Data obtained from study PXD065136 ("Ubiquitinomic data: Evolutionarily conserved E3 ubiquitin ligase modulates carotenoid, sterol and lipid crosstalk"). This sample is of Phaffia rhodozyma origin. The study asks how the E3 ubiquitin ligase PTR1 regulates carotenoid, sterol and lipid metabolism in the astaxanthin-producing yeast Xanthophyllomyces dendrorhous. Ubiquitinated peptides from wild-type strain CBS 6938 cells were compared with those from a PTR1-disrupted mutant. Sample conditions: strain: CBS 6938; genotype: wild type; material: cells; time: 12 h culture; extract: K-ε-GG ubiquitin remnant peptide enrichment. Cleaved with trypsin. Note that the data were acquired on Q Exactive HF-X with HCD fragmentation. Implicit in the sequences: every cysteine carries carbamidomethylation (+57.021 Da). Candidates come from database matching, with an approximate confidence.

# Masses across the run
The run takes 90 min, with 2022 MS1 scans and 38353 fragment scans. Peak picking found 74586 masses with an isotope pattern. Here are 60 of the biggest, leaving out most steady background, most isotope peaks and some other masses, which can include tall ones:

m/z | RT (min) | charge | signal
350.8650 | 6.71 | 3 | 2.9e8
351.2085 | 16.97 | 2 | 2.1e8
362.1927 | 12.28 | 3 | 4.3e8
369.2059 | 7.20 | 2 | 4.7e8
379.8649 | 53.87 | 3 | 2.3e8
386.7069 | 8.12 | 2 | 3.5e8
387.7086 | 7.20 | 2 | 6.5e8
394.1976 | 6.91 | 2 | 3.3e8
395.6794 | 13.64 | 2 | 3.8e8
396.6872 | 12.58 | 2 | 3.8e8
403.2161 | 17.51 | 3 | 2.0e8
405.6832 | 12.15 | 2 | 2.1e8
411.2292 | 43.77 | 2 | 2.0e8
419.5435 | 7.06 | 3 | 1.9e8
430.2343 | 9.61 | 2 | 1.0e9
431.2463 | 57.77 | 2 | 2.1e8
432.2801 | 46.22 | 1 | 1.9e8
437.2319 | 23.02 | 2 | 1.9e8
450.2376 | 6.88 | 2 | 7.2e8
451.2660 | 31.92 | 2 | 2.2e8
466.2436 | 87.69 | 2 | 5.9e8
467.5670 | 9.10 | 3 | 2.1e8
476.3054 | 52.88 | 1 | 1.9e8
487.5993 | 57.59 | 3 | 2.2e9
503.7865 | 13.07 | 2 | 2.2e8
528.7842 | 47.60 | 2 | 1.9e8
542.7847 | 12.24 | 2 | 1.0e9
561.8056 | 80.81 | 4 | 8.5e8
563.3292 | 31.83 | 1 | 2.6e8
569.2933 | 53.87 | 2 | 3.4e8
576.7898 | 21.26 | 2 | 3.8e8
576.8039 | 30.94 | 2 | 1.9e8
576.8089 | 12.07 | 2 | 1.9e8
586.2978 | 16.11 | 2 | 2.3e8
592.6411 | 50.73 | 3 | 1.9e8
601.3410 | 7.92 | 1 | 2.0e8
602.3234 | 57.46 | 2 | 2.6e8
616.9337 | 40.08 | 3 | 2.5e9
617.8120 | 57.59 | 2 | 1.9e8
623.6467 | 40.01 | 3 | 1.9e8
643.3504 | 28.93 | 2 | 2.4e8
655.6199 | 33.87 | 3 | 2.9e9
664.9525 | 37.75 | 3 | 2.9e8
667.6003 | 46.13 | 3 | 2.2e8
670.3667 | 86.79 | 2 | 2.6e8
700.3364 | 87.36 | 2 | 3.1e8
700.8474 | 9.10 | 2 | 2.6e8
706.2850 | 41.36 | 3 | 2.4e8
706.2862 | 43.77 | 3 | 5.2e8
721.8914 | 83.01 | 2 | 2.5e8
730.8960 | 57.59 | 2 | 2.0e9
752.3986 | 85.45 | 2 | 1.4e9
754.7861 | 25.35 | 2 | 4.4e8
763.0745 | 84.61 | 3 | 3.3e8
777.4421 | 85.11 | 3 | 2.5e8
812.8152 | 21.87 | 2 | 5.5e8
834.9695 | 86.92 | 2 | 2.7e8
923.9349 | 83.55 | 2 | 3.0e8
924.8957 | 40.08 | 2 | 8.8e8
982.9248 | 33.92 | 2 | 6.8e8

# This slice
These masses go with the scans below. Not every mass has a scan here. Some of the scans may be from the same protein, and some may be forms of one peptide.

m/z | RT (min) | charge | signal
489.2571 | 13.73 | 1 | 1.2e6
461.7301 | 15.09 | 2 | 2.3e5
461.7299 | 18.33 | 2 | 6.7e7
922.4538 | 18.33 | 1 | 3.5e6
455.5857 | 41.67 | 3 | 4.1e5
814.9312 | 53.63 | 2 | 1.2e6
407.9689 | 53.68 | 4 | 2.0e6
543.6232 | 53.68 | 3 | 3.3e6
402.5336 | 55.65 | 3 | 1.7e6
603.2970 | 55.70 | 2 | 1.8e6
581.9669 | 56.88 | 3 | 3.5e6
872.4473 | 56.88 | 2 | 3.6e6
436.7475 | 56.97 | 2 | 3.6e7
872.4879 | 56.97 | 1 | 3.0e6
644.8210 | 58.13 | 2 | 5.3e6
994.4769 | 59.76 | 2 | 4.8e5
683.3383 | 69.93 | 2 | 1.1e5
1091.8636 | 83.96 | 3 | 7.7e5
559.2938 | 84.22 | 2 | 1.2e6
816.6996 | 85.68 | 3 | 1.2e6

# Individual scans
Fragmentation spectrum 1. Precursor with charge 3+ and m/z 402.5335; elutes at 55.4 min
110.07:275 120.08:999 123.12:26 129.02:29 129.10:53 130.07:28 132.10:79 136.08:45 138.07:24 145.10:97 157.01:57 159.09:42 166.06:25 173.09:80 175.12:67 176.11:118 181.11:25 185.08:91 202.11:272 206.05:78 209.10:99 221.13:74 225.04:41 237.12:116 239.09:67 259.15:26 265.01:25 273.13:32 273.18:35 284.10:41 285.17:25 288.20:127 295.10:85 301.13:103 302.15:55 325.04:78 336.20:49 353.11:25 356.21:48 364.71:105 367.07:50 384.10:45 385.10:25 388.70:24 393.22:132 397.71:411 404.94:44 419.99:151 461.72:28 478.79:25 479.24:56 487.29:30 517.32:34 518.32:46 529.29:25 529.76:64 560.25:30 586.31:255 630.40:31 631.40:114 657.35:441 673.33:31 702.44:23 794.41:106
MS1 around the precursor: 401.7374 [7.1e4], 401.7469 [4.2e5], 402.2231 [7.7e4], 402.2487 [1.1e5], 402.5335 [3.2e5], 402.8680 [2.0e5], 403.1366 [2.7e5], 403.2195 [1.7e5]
Proposed sequence: FTYHAGARPW - 99%
Identified fragments:
mz,ion
110.07,imm(H)
120.08,imm(F)
136.08,imm(Y)
159.09,imm(W)
181.11,int(HA-CO)
209.10,int(HA)
221.13,a2
273.13,int(YH-CO)
285.17,int(GAR)
301.13,int(YH)
302.15,y2
356.21,int(AGAR)
397.71,y7++
479.24,y8++
529.29,y4
529.76,y9++
586.31,y5
657.35,y6
794.41,y7

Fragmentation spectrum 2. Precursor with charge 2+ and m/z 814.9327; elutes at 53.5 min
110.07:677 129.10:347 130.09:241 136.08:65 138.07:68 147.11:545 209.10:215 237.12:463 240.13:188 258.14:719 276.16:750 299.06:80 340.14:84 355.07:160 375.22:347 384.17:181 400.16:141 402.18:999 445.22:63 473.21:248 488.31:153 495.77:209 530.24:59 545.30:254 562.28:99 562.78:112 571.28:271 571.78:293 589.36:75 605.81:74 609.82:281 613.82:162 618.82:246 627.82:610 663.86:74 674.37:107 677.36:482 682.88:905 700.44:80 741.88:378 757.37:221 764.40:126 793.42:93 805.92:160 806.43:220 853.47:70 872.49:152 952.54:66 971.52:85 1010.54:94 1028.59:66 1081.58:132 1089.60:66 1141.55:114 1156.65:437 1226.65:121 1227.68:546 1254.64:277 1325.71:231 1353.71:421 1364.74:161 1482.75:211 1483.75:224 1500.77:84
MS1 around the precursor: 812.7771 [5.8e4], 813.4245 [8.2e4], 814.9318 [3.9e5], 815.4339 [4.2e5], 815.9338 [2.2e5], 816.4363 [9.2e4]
Proposed sequence: TYHAGARPWTLVEK - 99%
Identified fragments:
mz,ion
110.07,imm(H)
129.10,y1-H2O
130.09,y1-NH3
136.08,imm(Y)
147.11,y1
209.10,int(HA)
237.12,a2
258.14,y2-H2O
276.16,y2
375.22,y3
384.17,b3-H2O
402.18,b3
445.22,a4
473.21,b4
488.31,y4
530.24,b5
562.28,b10-H2O++
562.78,b10-H2O++ 13C
571.28,b10++
571.78,b10++ 13C
589.36,y5
618.82,b11-H2O++
627.82,b11++
674.37,y12-NH3++
677.36,b12++
682.88,y12++
741.88,b13++
757.37,b7
764.40,y13++
805.92,precursor-H2O++
806.43,precursor-H2O++ 13C
872.49,y7
1028.59,y8
1141.55,b10
1156.65,y10
1226.65,a11
1227.68,y11
1254.64,b11
1325.71,a12
1353.71,b12
1364.74,y12
1482.75,b13
1483.75,b13 13C

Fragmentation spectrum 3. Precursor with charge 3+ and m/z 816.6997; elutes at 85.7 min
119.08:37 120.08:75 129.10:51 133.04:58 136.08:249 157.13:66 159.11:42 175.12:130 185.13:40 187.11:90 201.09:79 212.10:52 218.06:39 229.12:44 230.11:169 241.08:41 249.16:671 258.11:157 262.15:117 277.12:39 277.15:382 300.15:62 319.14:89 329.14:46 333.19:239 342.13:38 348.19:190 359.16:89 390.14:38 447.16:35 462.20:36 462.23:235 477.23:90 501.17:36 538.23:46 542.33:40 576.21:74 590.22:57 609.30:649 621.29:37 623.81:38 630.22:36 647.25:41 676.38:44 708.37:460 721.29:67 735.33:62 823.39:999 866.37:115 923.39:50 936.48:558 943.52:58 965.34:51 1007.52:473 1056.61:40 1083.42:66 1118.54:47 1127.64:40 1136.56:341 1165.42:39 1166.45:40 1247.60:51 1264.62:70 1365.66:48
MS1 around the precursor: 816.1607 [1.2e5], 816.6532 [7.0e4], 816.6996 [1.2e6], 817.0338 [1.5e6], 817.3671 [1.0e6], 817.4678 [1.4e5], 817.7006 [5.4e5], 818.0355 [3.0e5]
Proposed sequence: YIAEGSNMGCTQEAIDVFEASR - 99%
Identified fragments:
mz,ion
120.08,imm(F)
133.04,imm(C(cam))
136.08,imm(Y)
157.13,int(IA-CO)
175.12,y1
185.13,int(IA)
201.09,int(AE)
212.10,int(TQ-H2O)
218.06,int(GC)
229.12,int(ID)
230.11,int(TQ)
249.16,a2
258.11,int(QE)
262.15,y2
277.12,int(FE)
277.15,b2
300.15,int(AID)
329.14,int(QEA)
333.19,y3
348.19,b3
359.16,int(TQE)
390.14,int(CTQ)
447.16,int(GCTQ)
462.23,y4
477.23,b4
609.30,y5
621.29,b6
623.81,y11-H2O++
708.37,y6
735.33,b7
823.39,y7
866.37,b8
923.39,b9
936.48,y8
1007.52,y9
1083.42,b10
1118.54,y10-H2O
1136.56,y10
1247.60,y11-NH3
1264.62,y11
1365.66,y12

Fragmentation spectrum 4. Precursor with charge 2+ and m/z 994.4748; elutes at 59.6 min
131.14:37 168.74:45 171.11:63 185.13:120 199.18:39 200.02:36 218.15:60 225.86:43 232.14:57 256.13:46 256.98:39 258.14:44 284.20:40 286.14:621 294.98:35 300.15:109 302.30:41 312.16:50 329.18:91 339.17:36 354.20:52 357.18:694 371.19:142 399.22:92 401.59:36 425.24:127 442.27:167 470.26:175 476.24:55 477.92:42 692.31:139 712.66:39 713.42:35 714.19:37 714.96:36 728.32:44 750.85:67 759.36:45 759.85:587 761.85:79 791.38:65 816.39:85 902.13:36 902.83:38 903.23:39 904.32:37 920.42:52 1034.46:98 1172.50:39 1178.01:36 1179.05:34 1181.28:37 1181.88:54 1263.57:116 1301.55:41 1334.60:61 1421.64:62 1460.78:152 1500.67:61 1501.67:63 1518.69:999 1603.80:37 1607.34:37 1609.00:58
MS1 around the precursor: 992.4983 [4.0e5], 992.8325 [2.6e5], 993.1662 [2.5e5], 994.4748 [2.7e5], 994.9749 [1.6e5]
Proposed sequence: ADVALPSATQNEVSEEEAK - 99%
Identified fragments:
mz,ion
171.11,int(VA)
185.13,int(AL)
218.15,y2
256.13,int(PSA)
258.14,a3
284.20,int(VAL)
286.14,b3
329.18,y3-H2O
339.17,b4-H2O
357.18,b4
399.22,int(DVAL)
442.27,a5
470.26,b5
476.24,y4
692.31,y6
750.85,y14-H2O++
759.85,y14++
791.38,y7
816.39,y15++
920.42,y8
1034.46,y9
1263.57,y11
1334.60,y12
1421.64,y13
1500.67,y14-H2O
1501.67,y14-NH3
1518.69,y14

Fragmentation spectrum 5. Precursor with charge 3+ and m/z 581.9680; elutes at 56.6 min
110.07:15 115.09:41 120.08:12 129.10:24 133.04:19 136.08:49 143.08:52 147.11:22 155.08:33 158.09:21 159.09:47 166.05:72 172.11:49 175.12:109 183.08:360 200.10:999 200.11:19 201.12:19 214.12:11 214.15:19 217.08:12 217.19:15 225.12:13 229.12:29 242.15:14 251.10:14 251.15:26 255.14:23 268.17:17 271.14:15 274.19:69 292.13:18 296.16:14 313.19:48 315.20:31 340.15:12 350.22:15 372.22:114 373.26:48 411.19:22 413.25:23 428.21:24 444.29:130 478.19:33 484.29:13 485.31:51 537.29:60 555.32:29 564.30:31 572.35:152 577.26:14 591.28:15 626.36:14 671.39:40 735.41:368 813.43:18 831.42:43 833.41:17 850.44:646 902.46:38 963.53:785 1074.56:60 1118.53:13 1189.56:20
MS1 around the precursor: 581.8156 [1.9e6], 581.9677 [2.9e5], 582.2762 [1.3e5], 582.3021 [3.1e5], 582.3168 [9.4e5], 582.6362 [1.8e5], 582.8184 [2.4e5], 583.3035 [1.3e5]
Proposed sequence: AAAK[GG]VASEACWLGPAK - 90%
Identified fragments:
mz,ion
115.09,a2
129.10,y1-H2O
133.04,imm(C(cam))
143.08,b2
147.11,y1
159.09,imm(W)
201.12,y2-NH3
214.12,b3
315.20,y3
372.22,y4
485.31,y5
555.32,b5
626.36,b6
671.39,y6
831.42,y7
902.46,y8
1118.53,y10
1189.56,y11
Likely co-fragmented peptide: AQIDYQAVVR, 2+, precursor 581.81. Ions: y1 175.12, b2 200.10, y2 274.19, b3 313.19, y3 373.26, b4 428.21, y4 444.29, y5 572.35, b5 591.28, y6 735.41, y7 850.44, y8 963.53

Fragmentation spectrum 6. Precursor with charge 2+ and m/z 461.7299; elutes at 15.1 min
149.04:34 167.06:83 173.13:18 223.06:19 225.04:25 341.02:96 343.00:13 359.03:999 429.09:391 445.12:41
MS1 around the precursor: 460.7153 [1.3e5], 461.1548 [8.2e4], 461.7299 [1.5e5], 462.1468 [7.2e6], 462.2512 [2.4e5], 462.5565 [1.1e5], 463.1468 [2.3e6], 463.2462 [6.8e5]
Proposed sequence: FTYHAGAR - 25%
Identified fragments: none

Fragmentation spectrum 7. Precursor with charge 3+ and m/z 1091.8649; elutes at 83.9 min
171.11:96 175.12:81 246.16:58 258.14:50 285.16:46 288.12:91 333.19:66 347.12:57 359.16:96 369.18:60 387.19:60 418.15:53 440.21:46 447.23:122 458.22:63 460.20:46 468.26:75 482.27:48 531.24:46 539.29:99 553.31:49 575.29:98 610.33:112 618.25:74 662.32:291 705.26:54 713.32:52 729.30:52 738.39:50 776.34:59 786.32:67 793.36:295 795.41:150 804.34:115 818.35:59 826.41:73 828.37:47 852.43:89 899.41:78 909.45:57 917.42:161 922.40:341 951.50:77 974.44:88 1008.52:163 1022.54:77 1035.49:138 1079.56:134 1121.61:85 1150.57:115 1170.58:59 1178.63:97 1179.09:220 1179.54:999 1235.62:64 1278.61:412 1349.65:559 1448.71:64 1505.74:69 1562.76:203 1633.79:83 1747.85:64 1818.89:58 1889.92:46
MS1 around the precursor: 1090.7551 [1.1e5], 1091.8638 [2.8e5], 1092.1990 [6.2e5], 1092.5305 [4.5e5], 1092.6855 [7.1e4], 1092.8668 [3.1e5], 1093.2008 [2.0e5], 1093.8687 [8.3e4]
Proposed sequence: VASEACWLGPAK[GG]AANAGGVAVSGLEMSQNSAR - 99%
Identified fragments:
mz,ion
171.11,b2
175.12,y1
246.16,y2
258.14,b3
285.16,int(AGGV)
288.12,int(ASE)
333.19,y3
347.12,int(CW)
359.16,int(ASEA)
369.18,b4-H2O
387.19,b4
418.15,int(ACW)
440.21,b5-H2O
447.23,y4
458.22,b5
460.20,int(CWL)
468.26,int(GPAK[GG])
482.27,int(PAK[GG]A)
531.24,int(ACWL)
553.31,int(PAK[GG]AA)
575.29,y5
618.25,b6
662.32,y6
776.34,y7-NH3
786.32,b7-H2O
793.36,y7
804.34,b7
899.41,b8-H2O
917.42,b8
922.40,y8
974.44,b9
1035.49,y9
1150.57,y23++
1170.58,y24-NH3++
1179.09,y24++
1179.54,y11
1235.62,y25++
1278.61,y12
1349.65,y13
1448.71,y14
1505.74,y15
1562.76,y16
1633.79,y17
1747.85,y18
1818.89,y19
1889.92,y20

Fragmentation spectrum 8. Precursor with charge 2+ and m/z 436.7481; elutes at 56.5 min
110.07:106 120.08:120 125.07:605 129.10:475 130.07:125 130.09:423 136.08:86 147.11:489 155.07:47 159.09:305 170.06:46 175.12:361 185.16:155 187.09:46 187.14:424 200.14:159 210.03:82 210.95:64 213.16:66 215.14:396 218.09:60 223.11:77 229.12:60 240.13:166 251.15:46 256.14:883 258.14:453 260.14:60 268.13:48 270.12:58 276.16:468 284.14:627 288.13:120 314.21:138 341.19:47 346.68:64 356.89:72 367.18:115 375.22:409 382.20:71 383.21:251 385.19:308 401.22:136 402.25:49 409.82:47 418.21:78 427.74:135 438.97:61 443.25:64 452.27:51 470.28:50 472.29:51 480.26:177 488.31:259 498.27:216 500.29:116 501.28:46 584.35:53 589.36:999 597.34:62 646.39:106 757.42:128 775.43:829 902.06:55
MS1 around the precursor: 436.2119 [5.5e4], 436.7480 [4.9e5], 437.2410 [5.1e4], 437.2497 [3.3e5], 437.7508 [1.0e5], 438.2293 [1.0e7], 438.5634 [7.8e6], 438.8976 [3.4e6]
Against scan 2, this peptide measures about 756.37 Da lighter. Recurring here: scan 2's y1, y2, y3, y4 and y5. Shifted by that mass: scan 2's b10 to 385.19 (b3 here), b11 to 498.27 (b4 here), b12 to 597.34 (b5 here).
Proposed sequence: PWTLVEK - 99%
Identified fragments:
mz,ion
129.10,y1-H2O
130.09,y1-NH3
147.11,y1
159.09,imm(W)
185.16,int(LV-CO)
187.14,int(TL-CO)
213.16,int(LV)
215.14,int(TL)
229.12,int(VE)
256.14,a2
258.14,y2-H2O
260.14,int(WT-CO)
270.12,int(WT-H2O)
276.16,y2
284.14,b2
288.13,int(WT)
314.21,int(TLV)
367.18,b3-H2O
375.22,y3
383.21,int(WTL-H2O)
385.19,b3
401.22,int(WTL)
427.74,precursor-H2O++
443.25,int(TLVE)
470.28,a4
480.26,b4-H2O
488.31,y4
498.27,b4
500.29,int(WTLV)
589.36,y5
597.34,b5
757.42,y6-H2O
775.43,y6

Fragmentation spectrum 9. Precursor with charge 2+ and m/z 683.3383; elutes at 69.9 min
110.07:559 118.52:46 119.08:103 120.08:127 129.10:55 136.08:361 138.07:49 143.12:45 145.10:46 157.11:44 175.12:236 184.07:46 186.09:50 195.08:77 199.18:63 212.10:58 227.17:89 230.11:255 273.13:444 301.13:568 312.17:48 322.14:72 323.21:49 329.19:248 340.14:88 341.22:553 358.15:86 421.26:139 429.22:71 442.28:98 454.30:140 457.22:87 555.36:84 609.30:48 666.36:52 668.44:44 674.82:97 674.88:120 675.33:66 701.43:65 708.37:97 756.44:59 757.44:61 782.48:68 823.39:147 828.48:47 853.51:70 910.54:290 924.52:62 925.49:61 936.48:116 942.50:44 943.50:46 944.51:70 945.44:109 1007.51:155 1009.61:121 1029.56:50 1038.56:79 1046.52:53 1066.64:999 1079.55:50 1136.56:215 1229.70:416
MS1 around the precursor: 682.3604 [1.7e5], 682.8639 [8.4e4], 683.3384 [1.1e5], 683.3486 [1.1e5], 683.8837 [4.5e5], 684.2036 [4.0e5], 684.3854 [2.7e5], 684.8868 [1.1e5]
Against scan 3, the neutral mass is about 1082.42 Da lighter. Recurring here: that scan's y1, y5, y6, y7, y8, y9 and y10.
Proposed sequence: TQEAIDVFEASR - 99%
Identified fragments:
mz,ion
120.08,imm(F)
157.11,y1-H2O
175.12,y1
212.10,b2-H2O
230.11,b2
609.30,y5
674.82,precursor-NH3++
708.37,y6
823.39,y7
936.48,y8
1007.51,y9
1136.56,y10

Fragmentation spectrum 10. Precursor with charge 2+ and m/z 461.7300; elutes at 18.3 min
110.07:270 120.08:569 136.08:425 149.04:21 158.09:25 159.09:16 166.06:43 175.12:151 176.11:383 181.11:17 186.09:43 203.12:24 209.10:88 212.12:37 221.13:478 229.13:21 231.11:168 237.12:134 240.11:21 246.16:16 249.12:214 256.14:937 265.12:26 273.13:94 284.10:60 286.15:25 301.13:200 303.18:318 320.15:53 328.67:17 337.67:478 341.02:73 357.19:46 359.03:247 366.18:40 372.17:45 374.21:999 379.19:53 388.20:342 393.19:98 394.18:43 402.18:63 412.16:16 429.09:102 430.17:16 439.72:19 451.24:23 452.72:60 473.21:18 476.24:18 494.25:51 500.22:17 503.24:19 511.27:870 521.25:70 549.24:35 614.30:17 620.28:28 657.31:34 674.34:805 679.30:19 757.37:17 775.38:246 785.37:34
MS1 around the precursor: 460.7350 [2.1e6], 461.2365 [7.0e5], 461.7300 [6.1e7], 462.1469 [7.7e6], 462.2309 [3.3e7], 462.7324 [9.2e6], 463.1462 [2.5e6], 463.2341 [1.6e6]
Compared with scan 1, the neutral mass is about 283.13 Da lighter. Shifted by that mass, divided by the ion's charge: scan 1's y4 to 246.16 (y2 here), y5 to 303.18 (y3 here), y6 to 374.21 (y4 here), y7 to 511.27 (y5 here), y7++ to 256.14 (y5++ here).
Proposed sequence: FTYHAGAR - 99%
Identified fragments:
mz,ion
110.07,imm(H)
120.08,imm(F)
136.08,imm(Y)
158.09,y1-NH3
175.12,y1
181.11,int(HA-CO)
209.10,int(HA)
221.13,a2
229.13,y2-NH3
231.11,b2-H2O
237.12,int(TY-CO)
246.16,y2
249.12,b2
256.14,y5++
265.12,int(TY)
273.13,int(YH-CO)
286.15,y3-NH3
301.13,int(YH)
303.18,y3
337.67,y6++
357.19,y4-NH3
372.17,int(YHA)
374.21,y4
379.19,y7-H2O++
388.20,y7++
394.18,b3-H2O
402.18,int(TYH)
452.72,precursor-H2O++
473.21,int(TYHA)
494.25,y5-NH3
511.27,y5
521.25,a4
549.24,b4
620.28,b5
657.31,y6-NH3
674.34,y6
757.37,y7-H2O
775.38,y7

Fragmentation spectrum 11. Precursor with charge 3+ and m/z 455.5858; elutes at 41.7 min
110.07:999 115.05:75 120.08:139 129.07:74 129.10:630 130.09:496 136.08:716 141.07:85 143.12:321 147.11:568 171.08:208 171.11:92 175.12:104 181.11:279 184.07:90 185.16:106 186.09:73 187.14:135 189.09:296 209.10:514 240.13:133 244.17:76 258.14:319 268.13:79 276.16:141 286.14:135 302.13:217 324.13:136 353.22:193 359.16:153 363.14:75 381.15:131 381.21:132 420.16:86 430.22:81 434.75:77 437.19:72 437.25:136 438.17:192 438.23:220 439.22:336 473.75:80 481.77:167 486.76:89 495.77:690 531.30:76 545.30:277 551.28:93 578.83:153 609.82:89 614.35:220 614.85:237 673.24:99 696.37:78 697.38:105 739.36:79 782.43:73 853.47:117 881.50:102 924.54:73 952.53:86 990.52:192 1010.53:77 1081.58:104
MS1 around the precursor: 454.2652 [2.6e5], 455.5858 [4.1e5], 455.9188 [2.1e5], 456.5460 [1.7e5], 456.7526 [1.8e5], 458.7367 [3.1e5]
Relative to scan 2, the neutral mass is about 264.12 Da lighter. Recurring here: that scan's y1 and y2. Moved by the same mass, divided by the ion's charge: that scan's b4 to 209.10 (b2 here), b10++ to 439.22 (b8++ here), b11 to 990.52 (b9 here), b11++ to 495.77 (b9++ here), b12++ to 545.30 (b10++ here).
Proposed sequence: HAGARPWTLVEK - 99%
Identified fragments:
mz,ion
110.07,imm(H)
129.07,int(AG)
129.10,y1-H2O
130.09,y1-NH3
147.11,y1
181.11,a2
209.10,b2
258.14,y2-H2O
276.16,y2
430.22,b8-H2O++
439.22,b8++
486.76,b9-H2O++
495.77,b9++
545.30,b10++
578.83,y10++
609.82,b11++
614.35,y11++
614.85,y11++ 13C
990.52,b9

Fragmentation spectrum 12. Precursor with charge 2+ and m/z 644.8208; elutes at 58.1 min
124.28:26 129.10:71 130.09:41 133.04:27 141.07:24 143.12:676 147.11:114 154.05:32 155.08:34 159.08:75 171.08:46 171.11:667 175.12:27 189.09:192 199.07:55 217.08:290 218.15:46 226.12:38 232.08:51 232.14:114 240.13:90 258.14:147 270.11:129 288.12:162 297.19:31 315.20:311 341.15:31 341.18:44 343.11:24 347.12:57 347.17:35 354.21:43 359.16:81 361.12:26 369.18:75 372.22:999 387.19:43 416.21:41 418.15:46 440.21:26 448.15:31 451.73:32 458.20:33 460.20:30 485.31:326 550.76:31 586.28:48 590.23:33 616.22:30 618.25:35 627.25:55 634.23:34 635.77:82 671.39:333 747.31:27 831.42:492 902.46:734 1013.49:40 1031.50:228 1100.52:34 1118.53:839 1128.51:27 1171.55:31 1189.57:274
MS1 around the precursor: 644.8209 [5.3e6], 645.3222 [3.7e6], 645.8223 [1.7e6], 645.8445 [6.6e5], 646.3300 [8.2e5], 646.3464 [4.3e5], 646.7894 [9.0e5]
Relative to scan 5, the neutral mass is about 455.26 Da lighter. Shared peaks include scan 5's y3, y4, y5, y6, y7, y8, y10 and y11.
Proposed sequence: VASEACWLGPAK - 99%
Identified fragments:
mz,ion
129.10,y1-H2O
130.09,y1-NH3
133.04,imm(C(cam))
141.07,int(AS-H2O)
143.12,a2
147.11,y1
155.08,int(GP)
159.08,int(AS)
171.11,b2
189.09,int(SE-CO)
199.07,int(SE-H2O)
217.08,int(SE)
218.15,y2
226.12,int(GPA)
232.08,int(AC)
240.13,b3-H2O
258.14,b3
270.11,int(ASE-H2O)
288.12,int(ASE)
297.19,y3-H2O
315.20,y3
343.11,int(EAC-H2O)
347.12,int(CW)
354.21,y4-H2O
359.16,int(ASEA)
361.12,int(EAC)
369.18,b4-H2O
372.22,y4
387.19,b4
416.21,y7++
418.15,int(ACW)
440.21,b5-H2O
448.15,int(SEAC)
451.73,y8++
460.20,int(CWL)
485.31,y5
550.76,y10-H2O++
586.28,y11-H2O++
618.25,b6
671.39,y6
831.42,y7
902.46,y8
1013.49,y9-H2O
1031.50,y9
1100.52,y10-H2O
1118.53,y10
1171.55,y11-H2O
1189.57,y11

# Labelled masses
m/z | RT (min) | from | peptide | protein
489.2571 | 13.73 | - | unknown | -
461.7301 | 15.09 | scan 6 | FTYHAGAR (only a guess) | gdhA, if the peptide is right
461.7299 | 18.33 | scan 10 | FTYHAGAR | gdhA
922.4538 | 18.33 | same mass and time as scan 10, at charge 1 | FTYHAGAR | gdhA
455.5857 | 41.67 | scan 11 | HAGARPWTLVEK | gdhA
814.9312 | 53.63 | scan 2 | TYHAGARPWTLVEK | gdhA
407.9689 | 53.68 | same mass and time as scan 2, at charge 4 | TYHAGARPWTLVEK | gdhA
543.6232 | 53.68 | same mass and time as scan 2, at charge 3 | TYHAGARPWTLVEK | gdhA
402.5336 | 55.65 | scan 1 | FTYHAGARPW | gdhA
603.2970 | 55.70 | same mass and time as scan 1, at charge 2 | FTYHAGARPW | gdhA
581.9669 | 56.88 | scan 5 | AAAK[GG]VASEACWLGPAK | gdhA
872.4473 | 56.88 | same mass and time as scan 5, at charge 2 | AAAK[GG]VASEACWLGPAK | gdhA
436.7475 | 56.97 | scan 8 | PWTLVEK | gdhA
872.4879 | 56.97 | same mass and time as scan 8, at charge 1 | PWTLVEK | gdhA
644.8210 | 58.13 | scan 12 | VASEACWLGPAK | gdhA
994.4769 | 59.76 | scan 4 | ADVALPSATQNEVSEEEAK | gdhA
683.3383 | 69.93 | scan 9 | TQEAIDVFEASR | gdhA
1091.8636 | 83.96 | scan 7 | VASEACWLGPAK[GG]AANAGGVAVSGLEMSQNSAR | gdhA
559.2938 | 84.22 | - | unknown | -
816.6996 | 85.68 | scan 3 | YIAEGSNMGCTQEAIDVFEASR | gdhA

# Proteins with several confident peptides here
- Scans 1, 2, 3, 4, 5, 7, 8, 9, 10, 11 and 12: 11 peptides of Glutamate dehydrogenase (gdhA, C6EVR5, Phaffia rhodozyma). These scans cover residues 292-325 and 334-391 of its 455 residues. Scan 6 may belong here too.